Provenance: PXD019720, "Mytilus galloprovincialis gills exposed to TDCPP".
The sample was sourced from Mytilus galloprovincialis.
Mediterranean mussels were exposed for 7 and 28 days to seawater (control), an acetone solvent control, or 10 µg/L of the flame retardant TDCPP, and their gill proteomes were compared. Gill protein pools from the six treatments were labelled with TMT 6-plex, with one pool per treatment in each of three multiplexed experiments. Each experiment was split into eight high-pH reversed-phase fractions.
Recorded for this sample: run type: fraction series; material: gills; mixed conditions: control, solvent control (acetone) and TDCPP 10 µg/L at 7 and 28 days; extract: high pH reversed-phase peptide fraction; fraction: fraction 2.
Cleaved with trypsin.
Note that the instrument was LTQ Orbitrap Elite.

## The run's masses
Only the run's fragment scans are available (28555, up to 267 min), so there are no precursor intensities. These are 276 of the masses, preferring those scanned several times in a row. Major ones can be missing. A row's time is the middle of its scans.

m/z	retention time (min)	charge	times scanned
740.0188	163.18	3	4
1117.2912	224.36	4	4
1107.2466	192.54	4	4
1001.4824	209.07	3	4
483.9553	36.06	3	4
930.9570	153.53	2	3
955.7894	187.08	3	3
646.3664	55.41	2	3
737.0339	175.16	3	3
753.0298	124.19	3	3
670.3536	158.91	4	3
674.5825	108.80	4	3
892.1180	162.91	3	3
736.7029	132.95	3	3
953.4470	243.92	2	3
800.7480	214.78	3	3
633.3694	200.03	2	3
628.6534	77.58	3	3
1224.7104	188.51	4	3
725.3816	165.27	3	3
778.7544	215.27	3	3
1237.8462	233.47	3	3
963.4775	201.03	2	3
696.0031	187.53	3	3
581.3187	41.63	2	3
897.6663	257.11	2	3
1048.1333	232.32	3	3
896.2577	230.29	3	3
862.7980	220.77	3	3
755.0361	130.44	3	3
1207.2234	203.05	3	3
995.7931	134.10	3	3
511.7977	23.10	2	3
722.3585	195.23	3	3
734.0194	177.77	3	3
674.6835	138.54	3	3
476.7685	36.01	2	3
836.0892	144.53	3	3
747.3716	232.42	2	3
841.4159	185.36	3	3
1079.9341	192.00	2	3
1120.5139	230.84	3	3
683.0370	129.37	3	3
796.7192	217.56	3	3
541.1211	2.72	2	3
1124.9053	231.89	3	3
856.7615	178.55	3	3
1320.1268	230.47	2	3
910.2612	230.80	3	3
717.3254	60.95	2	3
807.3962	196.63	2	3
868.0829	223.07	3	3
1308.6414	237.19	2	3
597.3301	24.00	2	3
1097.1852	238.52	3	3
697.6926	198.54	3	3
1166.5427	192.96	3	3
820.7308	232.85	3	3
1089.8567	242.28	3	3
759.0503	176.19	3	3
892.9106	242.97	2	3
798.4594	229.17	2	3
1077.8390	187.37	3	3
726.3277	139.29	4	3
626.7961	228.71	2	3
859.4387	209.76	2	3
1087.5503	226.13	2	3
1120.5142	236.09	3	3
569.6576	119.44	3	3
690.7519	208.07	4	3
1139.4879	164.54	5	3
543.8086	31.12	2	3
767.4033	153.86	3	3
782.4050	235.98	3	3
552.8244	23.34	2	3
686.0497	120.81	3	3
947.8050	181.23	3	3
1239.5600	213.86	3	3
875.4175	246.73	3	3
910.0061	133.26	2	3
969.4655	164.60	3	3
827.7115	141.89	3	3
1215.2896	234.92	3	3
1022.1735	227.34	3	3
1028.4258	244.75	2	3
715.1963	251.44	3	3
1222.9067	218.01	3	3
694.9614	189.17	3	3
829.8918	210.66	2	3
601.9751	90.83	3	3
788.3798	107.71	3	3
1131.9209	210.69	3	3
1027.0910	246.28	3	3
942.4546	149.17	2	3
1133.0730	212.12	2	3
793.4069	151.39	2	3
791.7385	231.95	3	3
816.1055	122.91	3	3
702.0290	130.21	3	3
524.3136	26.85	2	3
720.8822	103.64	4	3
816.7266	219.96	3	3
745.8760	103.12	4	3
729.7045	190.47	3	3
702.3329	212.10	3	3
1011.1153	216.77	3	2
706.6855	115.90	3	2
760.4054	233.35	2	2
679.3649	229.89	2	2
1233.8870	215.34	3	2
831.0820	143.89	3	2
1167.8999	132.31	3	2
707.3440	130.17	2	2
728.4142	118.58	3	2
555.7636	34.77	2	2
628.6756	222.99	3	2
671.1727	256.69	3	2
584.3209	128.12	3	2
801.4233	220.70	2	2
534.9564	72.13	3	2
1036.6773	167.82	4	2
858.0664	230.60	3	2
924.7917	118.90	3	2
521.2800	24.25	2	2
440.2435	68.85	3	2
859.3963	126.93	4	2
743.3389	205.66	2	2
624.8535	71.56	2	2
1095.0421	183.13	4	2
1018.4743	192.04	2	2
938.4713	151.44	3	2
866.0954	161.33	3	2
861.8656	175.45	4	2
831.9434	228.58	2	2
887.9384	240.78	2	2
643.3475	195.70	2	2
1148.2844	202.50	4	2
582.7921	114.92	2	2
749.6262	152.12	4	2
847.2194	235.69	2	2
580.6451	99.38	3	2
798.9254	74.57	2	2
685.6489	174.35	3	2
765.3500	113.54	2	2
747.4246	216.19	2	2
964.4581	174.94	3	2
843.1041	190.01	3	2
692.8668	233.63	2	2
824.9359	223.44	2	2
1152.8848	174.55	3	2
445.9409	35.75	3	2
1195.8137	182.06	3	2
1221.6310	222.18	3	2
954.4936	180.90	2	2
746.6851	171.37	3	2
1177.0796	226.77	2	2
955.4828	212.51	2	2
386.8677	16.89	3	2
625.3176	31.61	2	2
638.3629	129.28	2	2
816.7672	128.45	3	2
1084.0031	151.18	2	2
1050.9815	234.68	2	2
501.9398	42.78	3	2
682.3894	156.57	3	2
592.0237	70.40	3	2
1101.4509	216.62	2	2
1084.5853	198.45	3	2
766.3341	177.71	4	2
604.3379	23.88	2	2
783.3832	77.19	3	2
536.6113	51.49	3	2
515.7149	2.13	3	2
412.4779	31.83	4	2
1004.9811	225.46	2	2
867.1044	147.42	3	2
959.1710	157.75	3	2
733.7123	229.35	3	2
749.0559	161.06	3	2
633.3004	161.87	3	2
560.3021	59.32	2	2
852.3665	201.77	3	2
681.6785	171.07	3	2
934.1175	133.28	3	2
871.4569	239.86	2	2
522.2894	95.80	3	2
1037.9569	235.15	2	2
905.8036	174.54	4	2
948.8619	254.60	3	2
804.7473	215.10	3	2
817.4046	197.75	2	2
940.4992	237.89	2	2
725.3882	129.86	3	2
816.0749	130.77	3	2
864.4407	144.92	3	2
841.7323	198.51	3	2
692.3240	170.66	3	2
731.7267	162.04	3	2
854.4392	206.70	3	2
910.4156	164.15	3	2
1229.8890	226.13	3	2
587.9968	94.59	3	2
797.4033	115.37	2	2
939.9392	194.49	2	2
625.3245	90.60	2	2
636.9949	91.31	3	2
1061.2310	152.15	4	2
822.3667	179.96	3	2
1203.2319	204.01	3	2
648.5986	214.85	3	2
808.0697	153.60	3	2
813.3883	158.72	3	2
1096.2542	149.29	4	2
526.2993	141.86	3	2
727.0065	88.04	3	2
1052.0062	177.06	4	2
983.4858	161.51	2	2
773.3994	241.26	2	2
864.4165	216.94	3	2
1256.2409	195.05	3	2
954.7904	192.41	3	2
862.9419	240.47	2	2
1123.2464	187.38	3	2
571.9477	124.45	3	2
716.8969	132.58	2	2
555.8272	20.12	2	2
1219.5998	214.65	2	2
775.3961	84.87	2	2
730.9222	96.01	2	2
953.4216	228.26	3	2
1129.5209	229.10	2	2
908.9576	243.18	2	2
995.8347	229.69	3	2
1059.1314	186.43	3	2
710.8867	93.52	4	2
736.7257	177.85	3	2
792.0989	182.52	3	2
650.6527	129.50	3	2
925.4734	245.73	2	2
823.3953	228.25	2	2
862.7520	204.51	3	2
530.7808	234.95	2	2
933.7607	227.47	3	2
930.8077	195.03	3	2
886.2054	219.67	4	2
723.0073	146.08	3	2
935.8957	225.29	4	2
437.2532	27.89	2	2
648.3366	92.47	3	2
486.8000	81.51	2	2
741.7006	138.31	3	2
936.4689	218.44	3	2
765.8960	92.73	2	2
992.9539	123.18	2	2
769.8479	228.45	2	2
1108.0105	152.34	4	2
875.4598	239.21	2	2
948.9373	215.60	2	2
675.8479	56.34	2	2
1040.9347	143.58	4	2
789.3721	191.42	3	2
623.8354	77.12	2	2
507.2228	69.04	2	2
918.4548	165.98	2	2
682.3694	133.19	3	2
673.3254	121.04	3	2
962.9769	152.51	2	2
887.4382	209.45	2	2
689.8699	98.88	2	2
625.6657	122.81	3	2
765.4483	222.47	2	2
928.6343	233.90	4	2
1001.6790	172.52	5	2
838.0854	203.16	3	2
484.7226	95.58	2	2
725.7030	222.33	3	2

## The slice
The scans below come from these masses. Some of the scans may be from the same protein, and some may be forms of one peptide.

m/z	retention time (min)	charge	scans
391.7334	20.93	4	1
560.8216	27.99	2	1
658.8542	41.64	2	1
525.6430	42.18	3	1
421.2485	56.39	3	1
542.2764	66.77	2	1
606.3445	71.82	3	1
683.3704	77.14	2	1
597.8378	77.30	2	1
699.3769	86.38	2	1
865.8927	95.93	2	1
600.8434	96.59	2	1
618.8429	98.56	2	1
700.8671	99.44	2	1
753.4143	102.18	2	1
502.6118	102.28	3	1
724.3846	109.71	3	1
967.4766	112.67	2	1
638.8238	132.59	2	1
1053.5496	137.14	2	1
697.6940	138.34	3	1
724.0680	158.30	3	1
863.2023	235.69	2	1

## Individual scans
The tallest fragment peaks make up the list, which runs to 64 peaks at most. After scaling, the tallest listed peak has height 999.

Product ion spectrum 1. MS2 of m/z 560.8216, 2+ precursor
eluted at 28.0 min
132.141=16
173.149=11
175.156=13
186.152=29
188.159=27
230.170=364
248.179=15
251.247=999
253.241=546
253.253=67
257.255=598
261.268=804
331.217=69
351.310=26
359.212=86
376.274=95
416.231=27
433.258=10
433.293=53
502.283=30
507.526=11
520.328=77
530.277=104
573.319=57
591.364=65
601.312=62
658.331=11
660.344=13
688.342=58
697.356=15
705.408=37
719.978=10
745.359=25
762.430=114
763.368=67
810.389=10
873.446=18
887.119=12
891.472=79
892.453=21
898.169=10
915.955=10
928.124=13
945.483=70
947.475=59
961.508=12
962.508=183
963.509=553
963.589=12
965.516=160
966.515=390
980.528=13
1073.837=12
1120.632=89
Peptide matches:
1) [TMT6plex]-EGNASGK[TMT6plex], 90%
Protein: Elongation factor 1-alpha (EF1-alpha, Q6BD10)
Peak identities: whole tag = 230.170, a1 = 331.217, b1 = 359.212, y1 = 376.274, b2 = 416.231, y2 = 433.293, a3 = 502.283, y3 = 520.328, b3 = 530.277, a4 = 573.319, y4 = 591.364, b4 = 601.312, b5 = 688.342, y5 = 705.408, b6 = 745.359, y6 = 762.430, p = 1120.632

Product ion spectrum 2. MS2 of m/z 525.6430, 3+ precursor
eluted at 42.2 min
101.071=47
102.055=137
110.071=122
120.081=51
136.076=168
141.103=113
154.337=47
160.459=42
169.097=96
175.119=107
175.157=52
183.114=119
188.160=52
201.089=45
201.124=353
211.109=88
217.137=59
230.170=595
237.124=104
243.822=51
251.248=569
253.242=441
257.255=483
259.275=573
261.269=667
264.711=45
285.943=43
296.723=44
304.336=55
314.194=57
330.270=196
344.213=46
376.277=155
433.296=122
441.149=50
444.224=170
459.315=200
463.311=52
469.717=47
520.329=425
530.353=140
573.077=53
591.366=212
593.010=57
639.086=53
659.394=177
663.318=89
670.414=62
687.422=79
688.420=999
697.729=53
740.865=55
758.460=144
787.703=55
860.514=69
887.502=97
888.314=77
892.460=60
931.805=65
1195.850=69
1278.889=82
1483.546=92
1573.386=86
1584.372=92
Peptide matches:
1) EVTK[TMT6plex]AEPASGK[TMT6plex], 99%
Protein: Elongation factor 1-alpha (EF1-alpha, Q6BD10)
Peak identities: a1 = 102.055, a2 = 201.124, b2-18 = 211.109, whole tag = 230.170, b4^2+ = 344.213, y1 = 376.277, y2 = 433.296, y3 = 520.329, TK[TMT6plex]A internal = 530.353, y4 = 591.366, TK[TMT6plex]AE internal = 659.394, y5-18 = 670.414, b4 = 687.422, y5 = 688.420, b5 = 758.460, b6 = 887.502

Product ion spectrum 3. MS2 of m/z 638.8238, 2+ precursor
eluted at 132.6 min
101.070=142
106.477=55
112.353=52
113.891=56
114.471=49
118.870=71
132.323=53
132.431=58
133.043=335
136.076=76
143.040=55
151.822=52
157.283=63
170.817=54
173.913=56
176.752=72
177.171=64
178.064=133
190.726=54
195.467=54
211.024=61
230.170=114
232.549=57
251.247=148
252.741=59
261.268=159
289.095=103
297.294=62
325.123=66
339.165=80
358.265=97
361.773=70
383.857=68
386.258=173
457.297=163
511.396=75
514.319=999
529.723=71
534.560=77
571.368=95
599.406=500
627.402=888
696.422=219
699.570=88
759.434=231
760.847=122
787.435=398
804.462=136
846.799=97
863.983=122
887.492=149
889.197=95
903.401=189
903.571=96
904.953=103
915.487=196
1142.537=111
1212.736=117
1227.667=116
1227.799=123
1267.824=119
Peptide matches:
1) [TMT6plex]-GVAGLC[Carbamidomethyl]QLDD, 75%
Protein: Dynein axonemal heavy chain 7 (MGAL_10B059751, A0A8B6GAC6), if the peptide is right
Peak identities: immonium Q = 101.070, immonium C(cam) = 133.043, whole tag = 230.170, a2 = 358.265, b2 = 386.258, b3 = 457.297, b4 = 514.319, a5 = 599.406, b5 = 627.402, a6 = 759.434, b6 = 787.435, a7 = 887.492, b7 = 915.487

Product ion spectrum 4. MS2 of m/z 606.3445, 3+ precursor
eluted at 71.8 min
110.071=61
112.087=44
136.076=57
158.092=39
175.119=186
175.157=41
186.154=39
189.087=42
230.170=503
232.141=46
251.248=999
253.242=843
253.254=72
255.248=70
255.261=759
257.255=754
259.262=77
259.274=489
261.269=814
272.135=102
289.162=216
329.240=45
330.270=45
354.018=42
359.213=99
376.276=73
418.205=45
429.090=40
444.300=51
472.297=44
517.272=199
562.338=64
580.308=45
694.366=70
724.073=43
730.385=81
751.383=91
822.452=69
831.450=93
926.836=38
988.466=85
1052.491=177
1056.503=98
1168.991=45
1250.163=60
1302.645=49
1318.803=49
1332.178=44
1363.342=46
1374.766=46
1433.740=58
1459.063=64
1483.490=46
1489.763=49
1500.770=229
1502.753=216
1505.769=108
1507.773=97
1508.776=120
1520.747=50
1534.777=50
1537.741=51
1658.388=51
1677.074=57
Peptide matches:
1) [TMT6plex]-EIK[TMT6plex]EENVVENR, 90%
Protein: WD repeat-containing protein 63 (MGAL_10B057139, A0A8B6FPZ4)
Peak identities: immonium R-17 = 112.087, y1-17 = 158.092, y1 = 175.119, whole tag = 230.170, y2-17 = 272.135, y2 = 289.162, b1 = 359.213, y3 = 418.205, a2 = 444.300, b2 = 472.297, y4 = 517.272, y6 = 730.385, y8 = 988.466

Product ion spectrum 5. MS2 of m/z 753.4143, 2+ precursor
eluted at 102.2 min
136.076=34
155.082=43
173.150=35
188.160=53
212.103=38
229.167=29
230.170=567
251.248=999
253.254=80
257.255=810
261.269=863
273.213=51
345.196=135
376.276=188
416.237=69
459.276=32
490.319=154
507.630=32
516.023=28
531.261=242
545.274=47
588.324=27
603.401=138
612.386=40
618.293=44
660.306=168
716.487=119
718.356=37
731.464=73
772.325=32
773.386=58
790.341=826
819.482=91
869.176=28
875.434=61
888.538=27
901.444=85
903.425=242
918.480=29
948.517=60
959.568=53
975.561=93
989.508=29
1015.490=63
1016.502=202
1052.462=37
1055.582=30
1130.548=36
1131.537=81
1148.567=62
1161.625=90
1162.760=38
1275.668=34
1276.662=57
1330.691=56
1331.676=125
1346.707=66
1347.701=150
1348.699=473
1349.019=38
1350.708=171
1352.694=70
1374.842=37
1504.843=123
Peptide matches:
1) [TMT6plex]-DADSGDILNK[TMT6plex], 99%
Protein: Signal transducer and activator of transcription 5B (MGAL_10B092482, A0A8B6EWX1)
Peak identities: whole tag = 230.170, b1 = 345.196, y1 = 376.276, b2 = 416.237, y2 = 490.319, b3 = 531.261, y3 = 603.401, b4 = 618.293, y4 = 716.487, b6-18 = 772.325, b6 = 790.341, a7 = 875.434, y6 = 888.538, b7 = 903.425, y7 = 975.561, b8 = 1016.502, b9 = 1130.548, y9 = 1161.625

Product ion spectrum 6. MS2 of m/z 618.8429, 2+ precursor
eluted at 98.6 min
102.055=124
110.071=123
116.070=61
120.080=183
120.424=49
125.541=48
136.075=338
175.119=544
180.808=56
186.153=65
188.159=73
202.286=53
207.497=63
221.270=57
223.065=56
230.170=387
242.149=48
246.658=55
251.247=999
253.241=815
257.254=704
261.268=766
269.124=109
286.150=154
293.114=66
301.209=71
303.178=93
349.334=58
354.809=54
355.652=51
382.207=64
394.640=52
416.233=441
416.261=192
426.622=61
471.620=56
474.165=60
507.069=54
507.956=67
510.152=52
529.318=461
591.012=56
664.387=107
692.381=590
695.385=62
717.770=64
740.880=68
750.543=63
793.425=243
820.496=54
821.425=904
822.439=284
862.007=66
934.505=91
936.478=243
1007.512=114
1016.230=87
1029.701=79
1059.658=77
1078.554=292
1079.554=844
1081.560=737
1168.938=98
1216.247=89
Peptide matches:
1) [TMT6plex]-ADLYEIQR, 95%
Protein: Cilia- and flagella-associated protein 263 (MGAL_10B007640, A0A8B6G7C8)
Peak identities: immonium E = 102.055, immonium Y = 136.075, y1 = 175.119, whole tag = 230.170, y2-17 = 286.150, b1 = 301.209, y2 = 303.178, b2 = 416.233, y3 = 416.261, b3 = 529.318, a4 = 664.387, b4 = 692.381, a5 = 793.425, b5 = 821.425, b6 = 934.505, y7 = 936.478

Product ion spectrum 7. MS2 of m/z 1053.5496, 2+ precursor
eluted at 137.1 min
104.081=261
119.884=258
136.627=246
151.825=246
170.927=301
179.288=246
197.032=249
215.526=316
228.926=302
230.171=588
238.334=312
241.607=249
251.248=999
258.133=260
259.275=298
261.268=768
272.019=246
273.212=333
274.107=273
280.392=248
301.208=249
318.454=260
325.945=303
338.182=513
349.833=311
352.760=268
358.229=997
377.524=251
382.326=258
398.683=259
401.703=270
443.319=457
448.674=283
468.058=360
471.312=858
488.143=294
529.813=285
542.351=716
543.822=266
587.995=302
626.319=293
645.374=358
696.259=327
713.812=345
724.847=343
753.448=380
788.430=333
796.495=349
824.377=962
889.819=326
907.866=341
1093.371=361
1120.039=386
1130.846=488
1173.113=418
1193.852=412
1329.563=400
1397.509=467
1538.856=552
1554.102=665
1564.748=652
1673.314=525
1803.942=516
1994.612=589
Peptide matches:
1) [TMT6plex]-AGIAPNVTLTDEEVEYR, 90%
Protein: WD repeat-containing protein 63 (MGAL_10B057139, A0A8B6FPZ4)
Peak identities: whole tag = 230.171, a1 = 273.212, b1 = 301.208, y2 = 338.182, b2 = 358.229, a3 = 443.319, b3 = 471.312, b4 = 542.351, b6 = 753.448, y6 = 824.377, y13 = 1564.748

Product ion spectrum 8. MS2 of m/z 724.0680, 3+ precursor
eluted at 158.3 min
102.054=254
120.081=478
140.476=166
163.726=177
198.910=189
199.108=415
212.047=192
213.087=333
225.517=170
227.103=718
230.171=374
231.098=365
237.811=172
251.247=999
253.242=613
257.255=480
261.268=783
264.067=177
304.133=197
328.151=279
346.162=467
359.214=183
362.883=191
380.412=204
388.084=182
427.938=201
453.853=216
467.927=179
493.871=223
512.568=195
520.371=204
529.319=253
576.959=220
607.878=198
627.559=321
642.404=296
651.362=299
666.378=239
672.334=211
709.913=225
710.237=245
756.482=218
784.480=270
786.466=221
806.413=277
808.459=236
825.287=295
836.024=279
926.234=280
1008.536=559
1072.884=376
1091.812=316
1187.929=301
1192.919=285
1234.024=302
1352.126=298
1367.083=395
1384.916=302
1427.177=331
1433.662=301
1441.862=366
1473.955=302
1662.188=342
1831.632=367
Peptide matches:
1) [TMT6plex]-ELGLLK[TMT6plex]EEDEPLPET, 75%
Protein: WD repeat-containing protein 63 (MGAL_10B057139, A0A8B6FPZ4), if the peptide is right
Peak identities: y1-18 = 102.054, whole tag = 230.171, y2-18 = 231.098, y3-18 = 328.151, y3 = 346.162, b1 = 359.214, b3 = 529.319, b4 = 642.404

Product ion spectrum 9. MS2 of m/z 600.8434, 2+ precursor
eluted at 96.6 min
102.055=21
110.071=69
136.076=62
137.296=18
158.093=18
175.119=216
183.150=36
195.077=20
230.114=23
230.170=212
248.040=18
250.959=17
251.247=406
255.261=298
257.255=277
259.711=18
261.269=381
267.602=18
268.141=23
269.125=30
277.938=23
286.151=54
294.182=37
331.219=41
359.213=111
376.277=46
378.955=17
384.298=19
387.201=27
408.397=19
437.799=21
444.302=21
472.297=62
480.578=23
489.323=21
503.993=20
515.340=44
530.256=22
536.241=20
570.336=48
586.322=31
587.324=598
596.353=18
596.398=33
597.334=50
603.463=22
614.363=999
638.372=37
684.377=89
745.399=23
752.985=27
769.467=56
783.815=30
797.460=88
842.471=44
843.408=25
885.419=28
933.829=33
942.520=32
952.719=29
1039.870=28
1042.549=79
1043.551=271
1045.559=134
Peptide matches:
1) [TMT6plex]-ELDPLTQR, 98%
Protein: Endothelin-converting enzyme 1 (MGAL_10B028404, A0A8B6C8M8)
Peak identities: immonium E = 102.055, y1-17 = 158.093, y1 = 175.119, TQ internal = 230.114, whole tag = 230.170, y2-17 = 286.151, a1 = 331.219, b1 = 359.213, y3-17 = 387.201, a2 = 444.302, b2 = 472.297, b3 = 587.324, y5-18 = 596.353, y5-17 = 597.334, y5 = 614.363, b4 = 684.377, a5 = 769.467, b5 = 797.460, y7 = 842.471

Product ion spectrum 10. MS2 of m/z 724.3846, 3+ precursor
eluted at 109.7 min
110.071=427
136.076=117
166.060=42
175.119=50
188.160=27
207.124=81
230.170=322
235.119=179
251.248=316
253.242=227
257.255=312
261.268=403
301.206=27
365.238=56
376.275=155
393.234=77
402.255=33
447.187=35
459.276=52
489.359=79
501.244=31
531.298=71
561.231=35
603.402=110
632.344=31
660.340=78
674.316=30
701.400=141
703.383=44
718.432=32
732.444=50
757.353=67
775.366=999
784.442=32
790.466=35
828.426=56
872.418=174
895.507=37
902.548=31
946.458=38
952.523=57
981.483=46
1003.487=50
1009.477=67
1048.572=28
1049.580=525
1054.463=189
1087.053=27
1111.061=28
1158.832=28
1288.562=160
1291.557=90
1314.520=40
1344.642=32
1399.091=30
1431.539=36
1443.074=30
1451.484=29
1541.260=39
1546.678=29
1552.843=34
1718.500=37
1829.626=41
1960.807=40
Peptide matches:
1) [TMT6plex]-ATEEDPHIPGYENIK[TMT6plex], 99%
Protein: Anoctamin (MGAL_10B083711, A0A8B6EG45)
Peak identities: immonium H = 110.071, immonium Y = 136.076, PH-28 internal = 207.124, whole tag = 230.170, PH internal = 235.119, b1 = 301.206, y1 = 376.275, b2 = 402.255, PGYE internal = 447.187, y2 = 489.359, b3 = 531.298, PGYEN internal = 561.231, y3 = 603.402, a4 = 632.344, b4 = 660.340, PGYENI internal = 674.316, y4 = 732.444, b5-18 = 757.353, b5 = 775.366, b6 = 872.418, y5 = 895.507, y6 = 952.523, a7 = 981.483, b7 = 1009.477, y7 = 1049.580

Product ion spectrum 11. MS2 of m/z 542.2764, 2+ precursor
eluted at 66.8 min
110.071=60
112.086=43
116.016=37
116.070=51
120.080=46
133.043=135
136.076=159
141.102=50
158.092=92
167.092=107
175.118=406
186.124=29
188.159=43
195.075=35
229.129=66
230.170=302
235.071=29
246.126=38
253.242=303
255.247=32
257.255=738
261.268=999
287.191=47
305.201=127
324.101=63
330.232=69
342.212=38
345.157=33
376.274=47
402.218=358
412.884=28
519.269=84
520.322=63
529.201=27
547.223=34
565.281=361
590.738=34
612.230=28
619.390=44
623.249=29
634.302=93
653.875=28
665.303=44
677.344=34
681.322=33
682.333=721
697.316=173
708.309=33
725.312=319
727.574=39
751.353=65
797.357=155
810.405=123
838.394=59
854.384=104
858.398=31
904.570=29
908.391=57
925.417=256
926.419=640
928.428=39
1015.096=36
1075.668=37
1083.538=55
Peptide matches:
1) [TMT6plex]-GN[Deamidated]YC[Carbamidomethyl]IAR, 99%
Protein: Apextrin C-terminal domain-containing protein (AM593_05886, A0A3L5TUL4)
Peak identities: immonium R-17 = 112.086, immonium C(cam) = 133.043, immonium Y = 136.076, y1-17 = 158.092, y1 = 175.118, y2-17 = 229.129, whole tag = 230.170, b1 = 287.191, y3-17 = 342.212, C[Carbamidomethyl]IA internal = 345.157, b2 = 402.218, y4 = 519.269, b3 = 565.281, y5-17 = 665.303, y5 = 682.333, a4 = 697.316, b4 = 725.312, y6 = 797.357, a5 = 810.405, b5 = 838.394, p = 1083.538

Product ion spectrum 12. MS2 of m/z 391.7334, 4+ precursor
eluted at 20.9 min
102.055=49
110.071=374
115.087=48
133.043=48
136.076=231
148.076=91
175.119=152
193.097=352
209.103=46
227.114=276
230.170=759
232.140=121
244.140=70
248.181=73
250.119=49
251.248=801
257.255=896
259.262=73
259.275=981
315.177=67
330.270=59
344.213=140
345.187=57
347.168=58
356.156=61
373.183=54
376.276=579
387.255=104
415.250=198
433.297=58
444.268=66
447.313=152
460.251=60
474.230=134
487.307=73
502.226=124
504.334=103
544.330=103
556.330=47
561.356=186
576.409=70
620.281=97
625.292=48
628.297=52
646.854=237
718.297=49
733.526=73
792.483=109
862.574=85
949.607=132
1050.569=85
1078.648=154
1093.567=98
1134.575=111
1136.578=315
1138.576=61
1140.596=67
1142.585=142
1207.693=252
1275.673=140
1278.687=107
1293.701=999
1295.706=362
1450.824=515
Peptide matches:
1) ISREESEK[TMT6plex]K[TMT6plex], 90%
Protein: Growth factor receptor-binding protein 2 (MGAL_10B069296, A0A8B6FJI3)
Peak identities: immonium E = 102.055, whole tag = 230.170, y1 = 376.276, y2 = 733.526, y3 = 862.574, y4 = 949.607, y5 = 1078.648, y6 = 1207.693, y8 = 1450.824

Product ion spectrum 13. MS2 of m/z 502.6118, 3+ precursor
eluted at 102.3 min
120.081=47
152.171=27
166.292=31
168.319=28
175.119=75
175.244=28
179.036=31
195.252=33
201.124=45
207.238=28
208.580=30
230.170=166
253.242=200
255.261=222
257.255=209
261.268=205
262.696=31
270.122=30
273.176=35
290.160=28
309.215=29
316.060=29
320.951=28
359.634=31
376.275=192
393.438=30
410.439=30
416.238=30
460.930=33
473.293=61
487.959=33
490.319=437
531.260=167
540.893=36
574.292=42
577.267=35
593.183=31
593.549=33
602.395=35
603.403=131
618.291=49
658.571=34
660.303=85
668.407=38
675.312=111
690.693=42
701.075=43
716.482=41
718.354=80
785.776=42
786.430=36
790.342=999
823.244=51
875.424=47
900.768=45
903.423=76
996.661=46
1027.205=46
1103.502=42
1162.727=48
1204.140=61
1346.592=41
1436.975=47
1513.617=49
Same neutral mass as scan 5, in a different charge state and at about the same time. Shared peaks include scan 5's b3, b4, b6, b7, y1, y2, y3 and y4.
Peptide matches:
1) [TMT6plex]-DADSGDILNK[TMT6plex], 99%
Protein: Signal transducer and activator of transcription 5B (MGAL_10B092482, A0A8B6EWX1)
Peak identities: whole tag = 230.170, y1 = 376.275, b2 = 416.238, y2-17 = 473.293, y2 = 490.319, b3 = 531.260, y3 = 603.403, b4 = 618.291, b5 = 675.312, y4 = 716.482, b6 = 790.342, a7 = 875.424, b7 = 903.423

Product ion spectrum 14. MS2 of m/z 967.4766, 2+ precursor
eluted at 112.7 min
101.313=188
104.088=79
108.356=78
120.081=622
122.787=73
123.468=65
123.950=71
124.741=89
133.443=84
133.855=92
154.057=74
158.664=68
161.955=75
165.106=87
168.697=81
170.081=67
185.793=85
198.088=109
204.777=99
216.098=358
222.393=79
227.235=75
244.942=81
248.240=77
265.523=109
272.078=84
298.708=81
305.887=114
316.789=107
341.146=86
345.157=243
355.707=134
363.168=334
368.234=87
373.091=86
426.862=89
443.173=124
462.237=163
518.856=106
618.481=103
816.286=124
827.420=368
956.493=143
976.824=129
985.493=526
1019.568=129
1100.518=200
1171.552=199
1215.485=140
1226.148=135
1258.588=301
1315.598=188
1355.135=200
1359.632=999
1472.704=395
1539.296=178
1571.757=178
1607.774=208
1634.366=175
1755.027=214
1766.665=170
Peptide matches:
1) NTFVITSADGTPC[Carbamidomethyl]GQPLR, 99%
Protein: Cilia- and flagella-associated protein 161 (MGAL_10B009340, A0A8B6F3H7)
Peak identities: immonium F = 120.081, b2-18 = 198.088, b2 = 216.098, b3-18 = 345.157, b3 = 363.168, y3-17 = 368.234, PC[Carbamidomethyl]GQ internal = 443.173, b4 = 462.237, y7 = 827.420, y9 = 985.493, y10 = 1100.518, y11 = 1171.552, y12 = 1258.588, y13 = 1359.632, y14 = 1472.704

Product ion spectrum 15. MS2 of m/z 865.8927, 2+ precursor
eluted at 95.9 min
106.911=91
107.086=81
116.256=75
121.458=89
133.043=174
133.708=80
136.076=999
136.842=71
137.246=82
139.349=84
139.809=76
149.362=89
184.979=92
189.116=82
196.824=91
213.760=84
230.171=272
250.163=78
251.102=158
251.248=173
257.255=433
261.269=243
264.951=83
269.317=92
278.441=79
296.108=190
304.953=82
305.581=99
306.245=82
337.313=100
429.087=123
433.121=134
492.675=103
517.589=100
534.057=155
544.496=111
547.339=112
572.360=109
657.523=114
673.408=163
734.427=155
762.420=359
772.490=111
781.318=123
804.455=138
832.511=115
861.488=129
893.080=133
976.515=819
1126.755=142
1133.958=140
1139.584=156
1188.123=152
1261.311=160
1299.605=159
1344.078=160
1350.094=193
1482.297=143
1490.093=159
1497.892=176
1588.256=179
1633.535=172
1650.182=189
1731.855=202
Peptide matches:
1) SDTTK[TMT6plex]VDYC[Carbamidomethyl]YYS, 70%
Protein: a variant or close relative of Apextrin C-terminal domain-containing protein (AM593_05886, A0A3L5TUL4), if the peptide is right
Peak identities: immonium C(cam) = 133.043, immonium Y = 136.076, whole tag = 230.171, y2-18 = 251.102, K[TMT6plex]VD internal = 572.360, TK[TMT6plex]VD internal = 673.408, a5 = 734.427, b5 = 762.420, b6 = 861.488, b7 = 976.515, b8 = 1139.584, b9 = 1299.605

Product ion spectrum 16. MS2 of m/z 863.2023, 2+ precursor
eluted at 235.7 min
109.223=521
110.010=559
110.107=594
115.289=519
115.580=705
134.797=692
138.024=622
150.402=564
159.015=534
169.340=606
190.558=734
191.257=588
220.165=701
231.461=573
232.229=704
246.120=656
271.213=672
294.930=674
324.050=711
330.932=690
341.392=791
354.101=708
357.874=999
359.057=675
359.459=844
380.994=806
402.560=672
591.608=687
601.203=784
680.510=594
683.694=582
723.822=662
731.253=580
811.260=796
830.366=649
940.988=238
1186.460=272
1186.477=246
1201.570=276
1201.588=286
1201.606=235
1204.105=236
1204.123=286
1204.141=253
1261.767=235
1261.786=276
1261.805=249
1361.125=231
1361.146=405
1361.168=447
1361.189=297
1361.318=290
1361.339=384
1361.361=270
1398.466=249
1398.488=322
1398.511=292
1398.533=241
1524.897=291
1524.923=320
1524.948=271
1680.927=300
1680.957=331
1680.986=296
Peptide matches: no confident match

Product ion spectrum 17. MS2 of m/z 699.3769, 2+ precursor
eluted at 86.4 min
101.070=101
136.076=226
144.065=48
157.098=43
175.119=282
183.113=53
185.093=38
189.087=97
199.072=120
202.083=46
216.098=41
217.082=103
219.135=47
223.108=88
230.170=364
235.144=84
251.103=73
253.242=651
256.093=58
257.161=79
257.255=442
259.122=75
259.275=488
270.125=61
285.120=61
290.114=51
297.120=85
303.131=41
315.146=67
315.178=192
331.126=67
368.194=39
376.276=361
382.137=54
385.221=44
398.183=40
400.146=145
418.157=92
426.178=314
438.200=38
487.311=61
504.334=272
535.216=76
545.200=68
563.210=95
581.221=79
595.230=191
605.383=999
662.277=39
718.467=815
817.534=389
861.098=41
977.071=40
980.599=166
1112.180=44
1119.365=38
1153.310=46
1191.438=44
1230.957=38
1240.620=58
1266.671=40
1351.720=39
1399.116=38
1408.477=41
Peptide matches:
1) DTGGSYVITQK[TMT6plex], 99%
Protein: Dyp-type peroxidase C-terminal domain-containing protein (MGAL_10B038734, A0A8B6GYJ9)
Peak identities: immonium Q = 101.070, immonium Y = 136.076, a2 = 189.087, b2-18 = 199.072, GGS internal = 202.083, TGG internal = 216.098, b2 = 217.082, SY-28 internal = 223.108, whole tag = 230.170, SY internal = 251.103, b3-18 = 256.093, a4 = 303.131, b4 = 331.126, y1 = 376.276, b5-18 = 400.146, b5 = 418.157, y2-17 = 487.311, y2 = 504.334, b6-18 = 563.210, b6 = 581.221, y3 = 605.383, b7-18 = 662.277, y4 = 718.467, y5 = 817.534, y6 = 980.599

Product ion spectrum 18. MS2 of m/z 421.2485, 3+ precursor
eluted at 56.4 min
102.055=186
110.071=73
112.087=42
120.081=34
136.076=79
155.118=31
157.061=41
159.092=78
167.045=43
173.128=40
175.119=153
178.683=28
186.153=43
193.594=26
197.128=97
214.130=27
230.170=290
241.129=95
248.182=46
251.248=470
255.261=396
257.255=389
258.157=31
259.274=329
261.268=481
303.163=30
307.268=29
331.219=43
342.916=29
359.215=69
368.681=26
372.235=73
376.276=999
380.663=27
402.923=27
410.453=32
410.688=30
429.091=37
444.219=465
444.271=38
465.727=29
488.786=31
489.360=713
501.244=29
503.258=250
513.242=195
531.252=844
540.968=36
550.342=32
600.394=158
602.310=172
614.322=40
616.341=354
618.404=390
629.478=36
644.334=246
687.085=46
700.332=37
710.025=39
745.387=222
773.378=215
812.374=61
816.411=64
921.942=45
Peptide matches:
1) TRADSIELK[TMT6plex], 99%
Protein: Dyp-type peroxidase C-terminal domain-containing protein (MGAL_10B038734, A0A8B6GYJ9)
Peak identities: immonium E = 102.055, immonium R-17 = 112.087, whole tag = 230.170, b2-17 = 241.129, b2 = 258.157, y1 = 376.276, b4 = 444.219, y2 = 489.360, a5 = 503.258, b5-18 = 513.242, b5 = 531.252, y3-18 = 600.394, a6 = 616.341, y3 = 618.404, b6 = 644.334, a7 = 745.387, b7 = 773.378

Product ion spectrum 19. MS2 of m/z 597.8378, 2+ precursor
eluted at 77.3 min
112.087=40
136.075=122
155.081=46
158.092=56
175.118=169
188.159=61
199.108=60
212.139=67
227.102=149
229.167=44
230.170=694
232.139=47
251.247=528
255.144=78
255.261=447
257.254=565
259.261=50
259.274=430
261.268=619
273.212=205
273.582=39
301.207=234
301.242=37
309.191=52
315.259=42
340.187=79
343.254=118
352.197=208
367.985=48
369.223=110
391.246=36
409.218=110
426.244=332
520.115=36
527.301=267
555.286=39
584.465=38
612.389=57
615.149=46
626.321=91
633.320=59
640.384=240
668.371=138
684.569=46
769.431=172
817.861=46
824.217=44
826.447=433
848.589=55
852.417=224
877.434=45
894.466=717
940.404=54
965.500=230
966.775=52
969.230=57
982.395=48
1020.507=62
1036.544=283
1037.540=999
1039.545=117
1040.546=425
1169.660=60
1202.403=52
Peptide matches:
1) [TMT6plex]-APELEGPPR, 99%
Protein: Protein scribble (MGAL_10B085492, A0A8B6F0T3)
Peak identities: immonium R-17 = 112.087, y1-17 = 158.092, y1 = 175.118, whole tag = 230.170, y2-17 = 255.144, a1 = 273.212, b1 = 301.207, PEL internal = 340.187, y3-17 = 352.197, y3 = 369.223, y4-17 = 409.218, y4 = 426.244, b3 = 527.301, y5 = 555.286, a4 = 612.389, b4 = 640.384, y6 = 668.371, b5 = 769.431, b6 = 826.447, y8-17 = 877.434, y8 = 894.466

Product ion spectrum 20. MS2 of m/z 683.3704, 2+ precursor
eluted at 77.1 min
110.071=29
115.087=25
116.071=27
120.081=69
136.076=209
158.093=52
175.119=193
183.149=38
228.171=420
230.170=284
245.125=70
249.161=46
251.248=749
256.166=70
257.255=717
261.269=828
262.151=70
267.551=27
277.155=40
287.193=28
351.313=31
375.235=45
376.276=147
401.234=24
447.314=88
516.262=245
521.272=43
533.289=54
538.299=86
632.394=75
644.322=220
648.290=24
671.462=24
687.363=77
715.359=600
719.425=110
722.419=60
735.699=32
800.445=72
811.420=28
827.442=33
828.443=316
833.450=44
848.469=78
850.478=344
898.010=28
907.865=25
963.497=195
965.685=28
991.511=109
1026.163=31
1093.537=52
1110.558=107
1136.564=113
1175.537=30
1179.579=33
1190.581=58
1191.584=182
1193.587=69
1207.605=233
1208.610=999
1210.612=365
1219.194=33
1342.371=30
Peptide matches:
1) [TMT6plex]-GNDQAIYISR, 99%
Protein: Protein scribble (MGAL_10B085492, A0A8B6F0T3)
Peak identities: immonium Y = 136.076, y1-17 = 158.093, y1 = 175.119, whole tag = 230.170, y2-17 = 245.125, y2 = 262.151, b1 = 287.193, y3 = 375.235, b2 = 401.234, b3 = 516.262, y4-17 = 521.272, y4 = 538.299, b4 = 644.322, a5 = 687.363, b5 = 715.359, y6 = 722.419, a6 = 800.445, b6-17 = 811.420, b6 = 828.443, y7-17 = 833.450, y7 = 850.478, b7 = 991.511

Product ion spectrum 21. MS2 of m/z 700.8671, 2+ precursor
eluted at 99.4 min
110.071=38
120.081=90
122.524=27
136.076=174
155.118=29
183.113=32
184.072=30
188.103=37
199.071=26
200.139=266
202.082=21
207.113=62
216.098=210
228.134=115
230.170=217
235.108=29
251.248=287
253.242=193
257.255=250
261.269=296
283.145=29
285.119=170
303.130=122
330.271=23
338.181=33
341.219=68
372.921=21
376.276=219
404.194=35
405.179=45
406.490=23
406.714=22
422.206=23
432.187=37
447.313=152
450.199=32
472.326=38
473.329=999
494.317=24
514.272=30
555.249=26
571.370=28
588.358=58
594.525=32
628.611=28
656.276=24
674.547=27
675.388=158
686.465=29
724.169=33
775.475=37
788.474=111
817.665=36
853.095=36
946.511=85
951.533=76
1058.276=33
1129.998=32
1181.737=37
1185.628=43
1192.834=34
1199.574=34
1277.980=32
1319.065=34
Peptide matches:
1) TNSFYISDPK[TMT6plex], 99%
Protein: Acetyl-CoA hydrolase (MGAL_10B032800, A0A8B6EXG2)
Peak identities: immonium F = 120.081, immonium Y = 136.076, NS-18 internal = 184.072, a2 = 188.103, b2-17 = 199.071, NS internal = 202.082, SF-28 internal = 207.113, b2 = 216.098, whole tag = 230.170, SF internal = 235.108, b3-18 = 285.119, b3 = 303.130, y1 = 376.276, a4 = 422.206, b4-18 = 432.187, b4 = 450.199, y2 = 473.329, y3 = 588.358, y4 = 675.388, y5 = 788.474, y6 = 951.533, y8 = 1185.628

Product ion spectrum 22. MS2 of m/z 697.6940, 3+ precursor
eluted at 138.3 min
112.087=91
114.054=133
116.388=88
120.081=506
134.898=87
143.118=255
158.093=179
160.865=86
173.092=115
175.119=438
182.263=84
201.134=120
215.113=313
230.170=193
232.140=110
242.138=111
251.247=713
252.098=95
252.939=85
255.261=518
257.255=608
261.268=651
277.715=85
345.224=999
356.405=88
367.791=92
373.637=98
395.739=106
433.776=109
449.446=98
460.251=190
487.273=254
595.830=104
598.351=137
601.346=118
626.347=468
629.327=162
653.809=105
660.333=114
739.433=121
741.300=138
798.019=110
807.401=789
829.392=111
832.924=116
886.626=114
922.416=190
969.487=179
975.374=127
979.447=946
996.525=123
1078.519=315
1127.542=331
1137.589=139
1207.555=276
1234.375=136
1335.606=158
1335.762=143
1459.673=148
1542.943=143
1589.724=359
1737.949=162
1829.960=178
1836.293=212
Peptide matches:
1) [TMT6plex]-AADRLQEVGDFAEDIGR, 99%
Protein: Receptor expression-enhancing protein (MGAL_10B019678, A0A8B6C295)
Peak identities: immonium R-17 = 112.087, immonium F = 120.081, y1-17 = 158.093, y1 = 175.119, y2-17 = 215.113, whole tag = 230.170, y2 = 232.140, y3 = 345.224, y4 = 460.251, b3 = 487.273, b4-17 = 626.347, y6 = 660.333, b5-17 = 739.433, y7 = 807.401, y8 = 922.416, y9 = 979.447, b7-17 = 996.525, y10 = 1078.519, y11 = 1207.555, y12 = 1335.606

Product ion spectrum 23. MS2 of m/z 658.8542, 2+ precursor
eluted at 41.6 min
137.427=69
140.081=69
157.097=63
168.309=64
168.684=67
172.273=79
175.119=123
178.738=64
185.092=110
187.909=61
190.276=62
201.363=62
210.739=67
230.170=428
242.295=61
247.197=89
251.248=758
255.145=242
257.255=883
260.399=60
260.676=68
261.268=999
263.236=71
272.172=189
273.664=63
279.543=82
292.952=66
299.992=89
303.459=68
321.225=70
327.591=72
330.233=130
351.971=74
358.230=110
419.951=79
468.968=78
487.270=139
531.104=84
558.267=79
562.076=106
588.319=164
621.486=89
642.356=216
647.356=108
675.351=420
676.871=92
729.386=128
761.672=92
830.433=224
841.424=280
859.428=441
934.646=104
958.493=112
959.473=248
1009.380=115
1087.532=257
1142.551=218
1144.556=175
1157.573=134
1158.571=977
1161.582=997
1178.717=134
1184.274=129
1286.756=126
Peptide matches:
1) [TMT6plex]-QETSPSVSPR, 99%
Protein: Protein scribble (MGAL_10B085492, A0A8B6F0T3)
Peak identities: y1 = 175.119, whole tag = 230.170, y2-17 = 255.145, y2 = 272.172, a1 = 330.233, b1 = 358.230, b2 = 487.270, b3 = 588.319, y6 = 642.356, a4 = 647.356, b4 = 675.351, y7 = 729.386, y8 = 830.433, b6-18 = 841.424, b6 = 859.428, b7 = 958.493, y9 = 959.473

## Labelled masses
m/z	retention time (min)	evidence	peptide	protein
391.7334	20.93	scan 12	ISREESEK[TMT6plex]K[TMT6plex]	Growth factor receptor-binding protein 2 (A0A8B6FJI3)
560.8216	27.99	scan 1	[TMT6plex]-EGNASGK[TMT6plex]	EF1-alpha
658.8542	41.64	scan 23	[TMT6plex]-QETSPSVSPR	Protein scribble (A0A8B6F0T3)
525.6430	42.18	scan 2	EVTK[TMT6plex]AEPASGK[TMT6plex]	EF1-alpha
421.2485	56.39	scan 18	TRADSIELK[TMT6plex]	Dyp-type peroxidase C-terminal domain-containing protein (A0A8B6GYJ9)
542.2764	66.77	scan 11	[TMT6plex]-GN[Deamidated]YC[Carbamidomethyl]IAR	Apextrin C-terminal domain-containing protein (A0A3L5TUL4)
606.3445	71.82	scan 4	[TMT6plex]-EIK[TMT6plex]EENVVENR	WD repeat-containing protein 63 (A0A8B6FPZ4)
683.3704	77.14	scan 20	[TMT6plex]-GNDQAIYISR	Protein scribble (A0A8B6F0T3)
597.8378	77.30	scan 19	[TMT6plex]-APELEGPPR	Protein scribble (A0A8B6F0T3)
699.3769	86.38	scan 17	DTGGSYVITQK[TMT6plex]	Dyp-type peroxidase C-terminal domain-containing protein (A0A8B6GYJ9)
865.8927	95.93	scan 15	SDTTK[TMT6plex]VDYC[Carbamidomethyl]YYS (uncertain)	a variant or close relative of Apextrin C-terminal domain-containing protein (A0A3L5TUL4), if the peptide is right
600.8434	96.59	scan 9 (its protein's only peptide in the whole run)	[TMT6plex]-ELDPLTQR	Endothelin-converting enzyme 1 (A0A8B6C8M8) (rests on one peptide)
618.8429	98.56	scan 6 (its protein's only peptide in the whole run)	[TMT6plex]-ADLYEIQR	Cilia- and flagella-associated protein 263 (A0A8B6G7C8) (rests on one peptide)
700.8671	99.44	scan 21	TNSFYISDPK[TMT6plex]	Acetyl-CoA hydrolase (A0A8B6EXG2)
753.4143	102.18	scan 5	[TMT6plex]-DADSGDILNK[TMT6plex]	Signal transducer and activator of transcription 5B (A0A8B6EWX1)
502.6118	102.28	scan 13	[TMT6plex]-DADSGDILNK[TMT6plex]	Signal transducer and activator of transcription 5B (A0A8B6EWX1)
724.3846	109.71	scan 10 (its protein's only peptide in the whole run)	[TMT6plex]-ATEEDPHIPGYENIK[TMT6plex]	Anoctamin (A0A8B6EG45) (rests on one peptide)
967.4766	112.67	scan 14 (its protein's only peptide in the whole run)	NTFVITSADGTPC[Carbamidomethyl]GQPLR	Cilia- and flagella-associated protein 161 (A0A8B6F3H7) (rests on one peptide)
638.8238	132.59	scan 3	[TMT6plex]-GVAGLC[Carbamidomethyl]QLDD (uncertain)	Dynein axonemal heavy chain 7 (A0A8B6GAC6), if the peptide is right
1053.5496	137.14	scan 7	[TMT6plex]-AGIAPNVTLTDEEVEYR	WD repeat-containing protein 63 (A0A8B6FPZ4)
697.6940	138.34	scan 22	[TMT6plex]-AADRLQEVGDFAEDIGR	Receptor expression-enhancing protein (A0A8B6C295)
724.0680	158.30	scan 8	[TMT6plex]-ELGLLK[TMT6plex]EEDEPLPET (uncertain)	WD repeat-containing protein 63 (A0A8B6FPZ4), if the peptide is right
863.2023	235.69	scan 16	not assigned	-

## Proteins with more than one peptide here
- Scans 1 and 2: 2 peptides of Elongation factor 1-alpha (EF1-alpha, Q6BD10). These scans cover residues 220-226 and 440-450 of its 462 residues.
- Scans 4 and 7: 2 peptides of WD repeat-containing protein 63 (MGAL_10B057139, A0A8B6FPZ4). These scans cover residues 244-254 and 918-934 of its 966 residues. Scan 8 may belong here too.
- Scans 17 and 18: 2 peptides of Dyp-type peroxidase C-terminal domain-containing protein (MGAL_10B038734, A0A8B6GYJ9). These scans cover residues 246-256 and 279-287 of its 385 residues.
- Scans 19, 20 and 23: 3 peptides of Protein scribble (MGAL_10B085492, A0A8B6F0T3). These scans cover residues 335-343, 661-670 and 840-849 of its 1525 residues.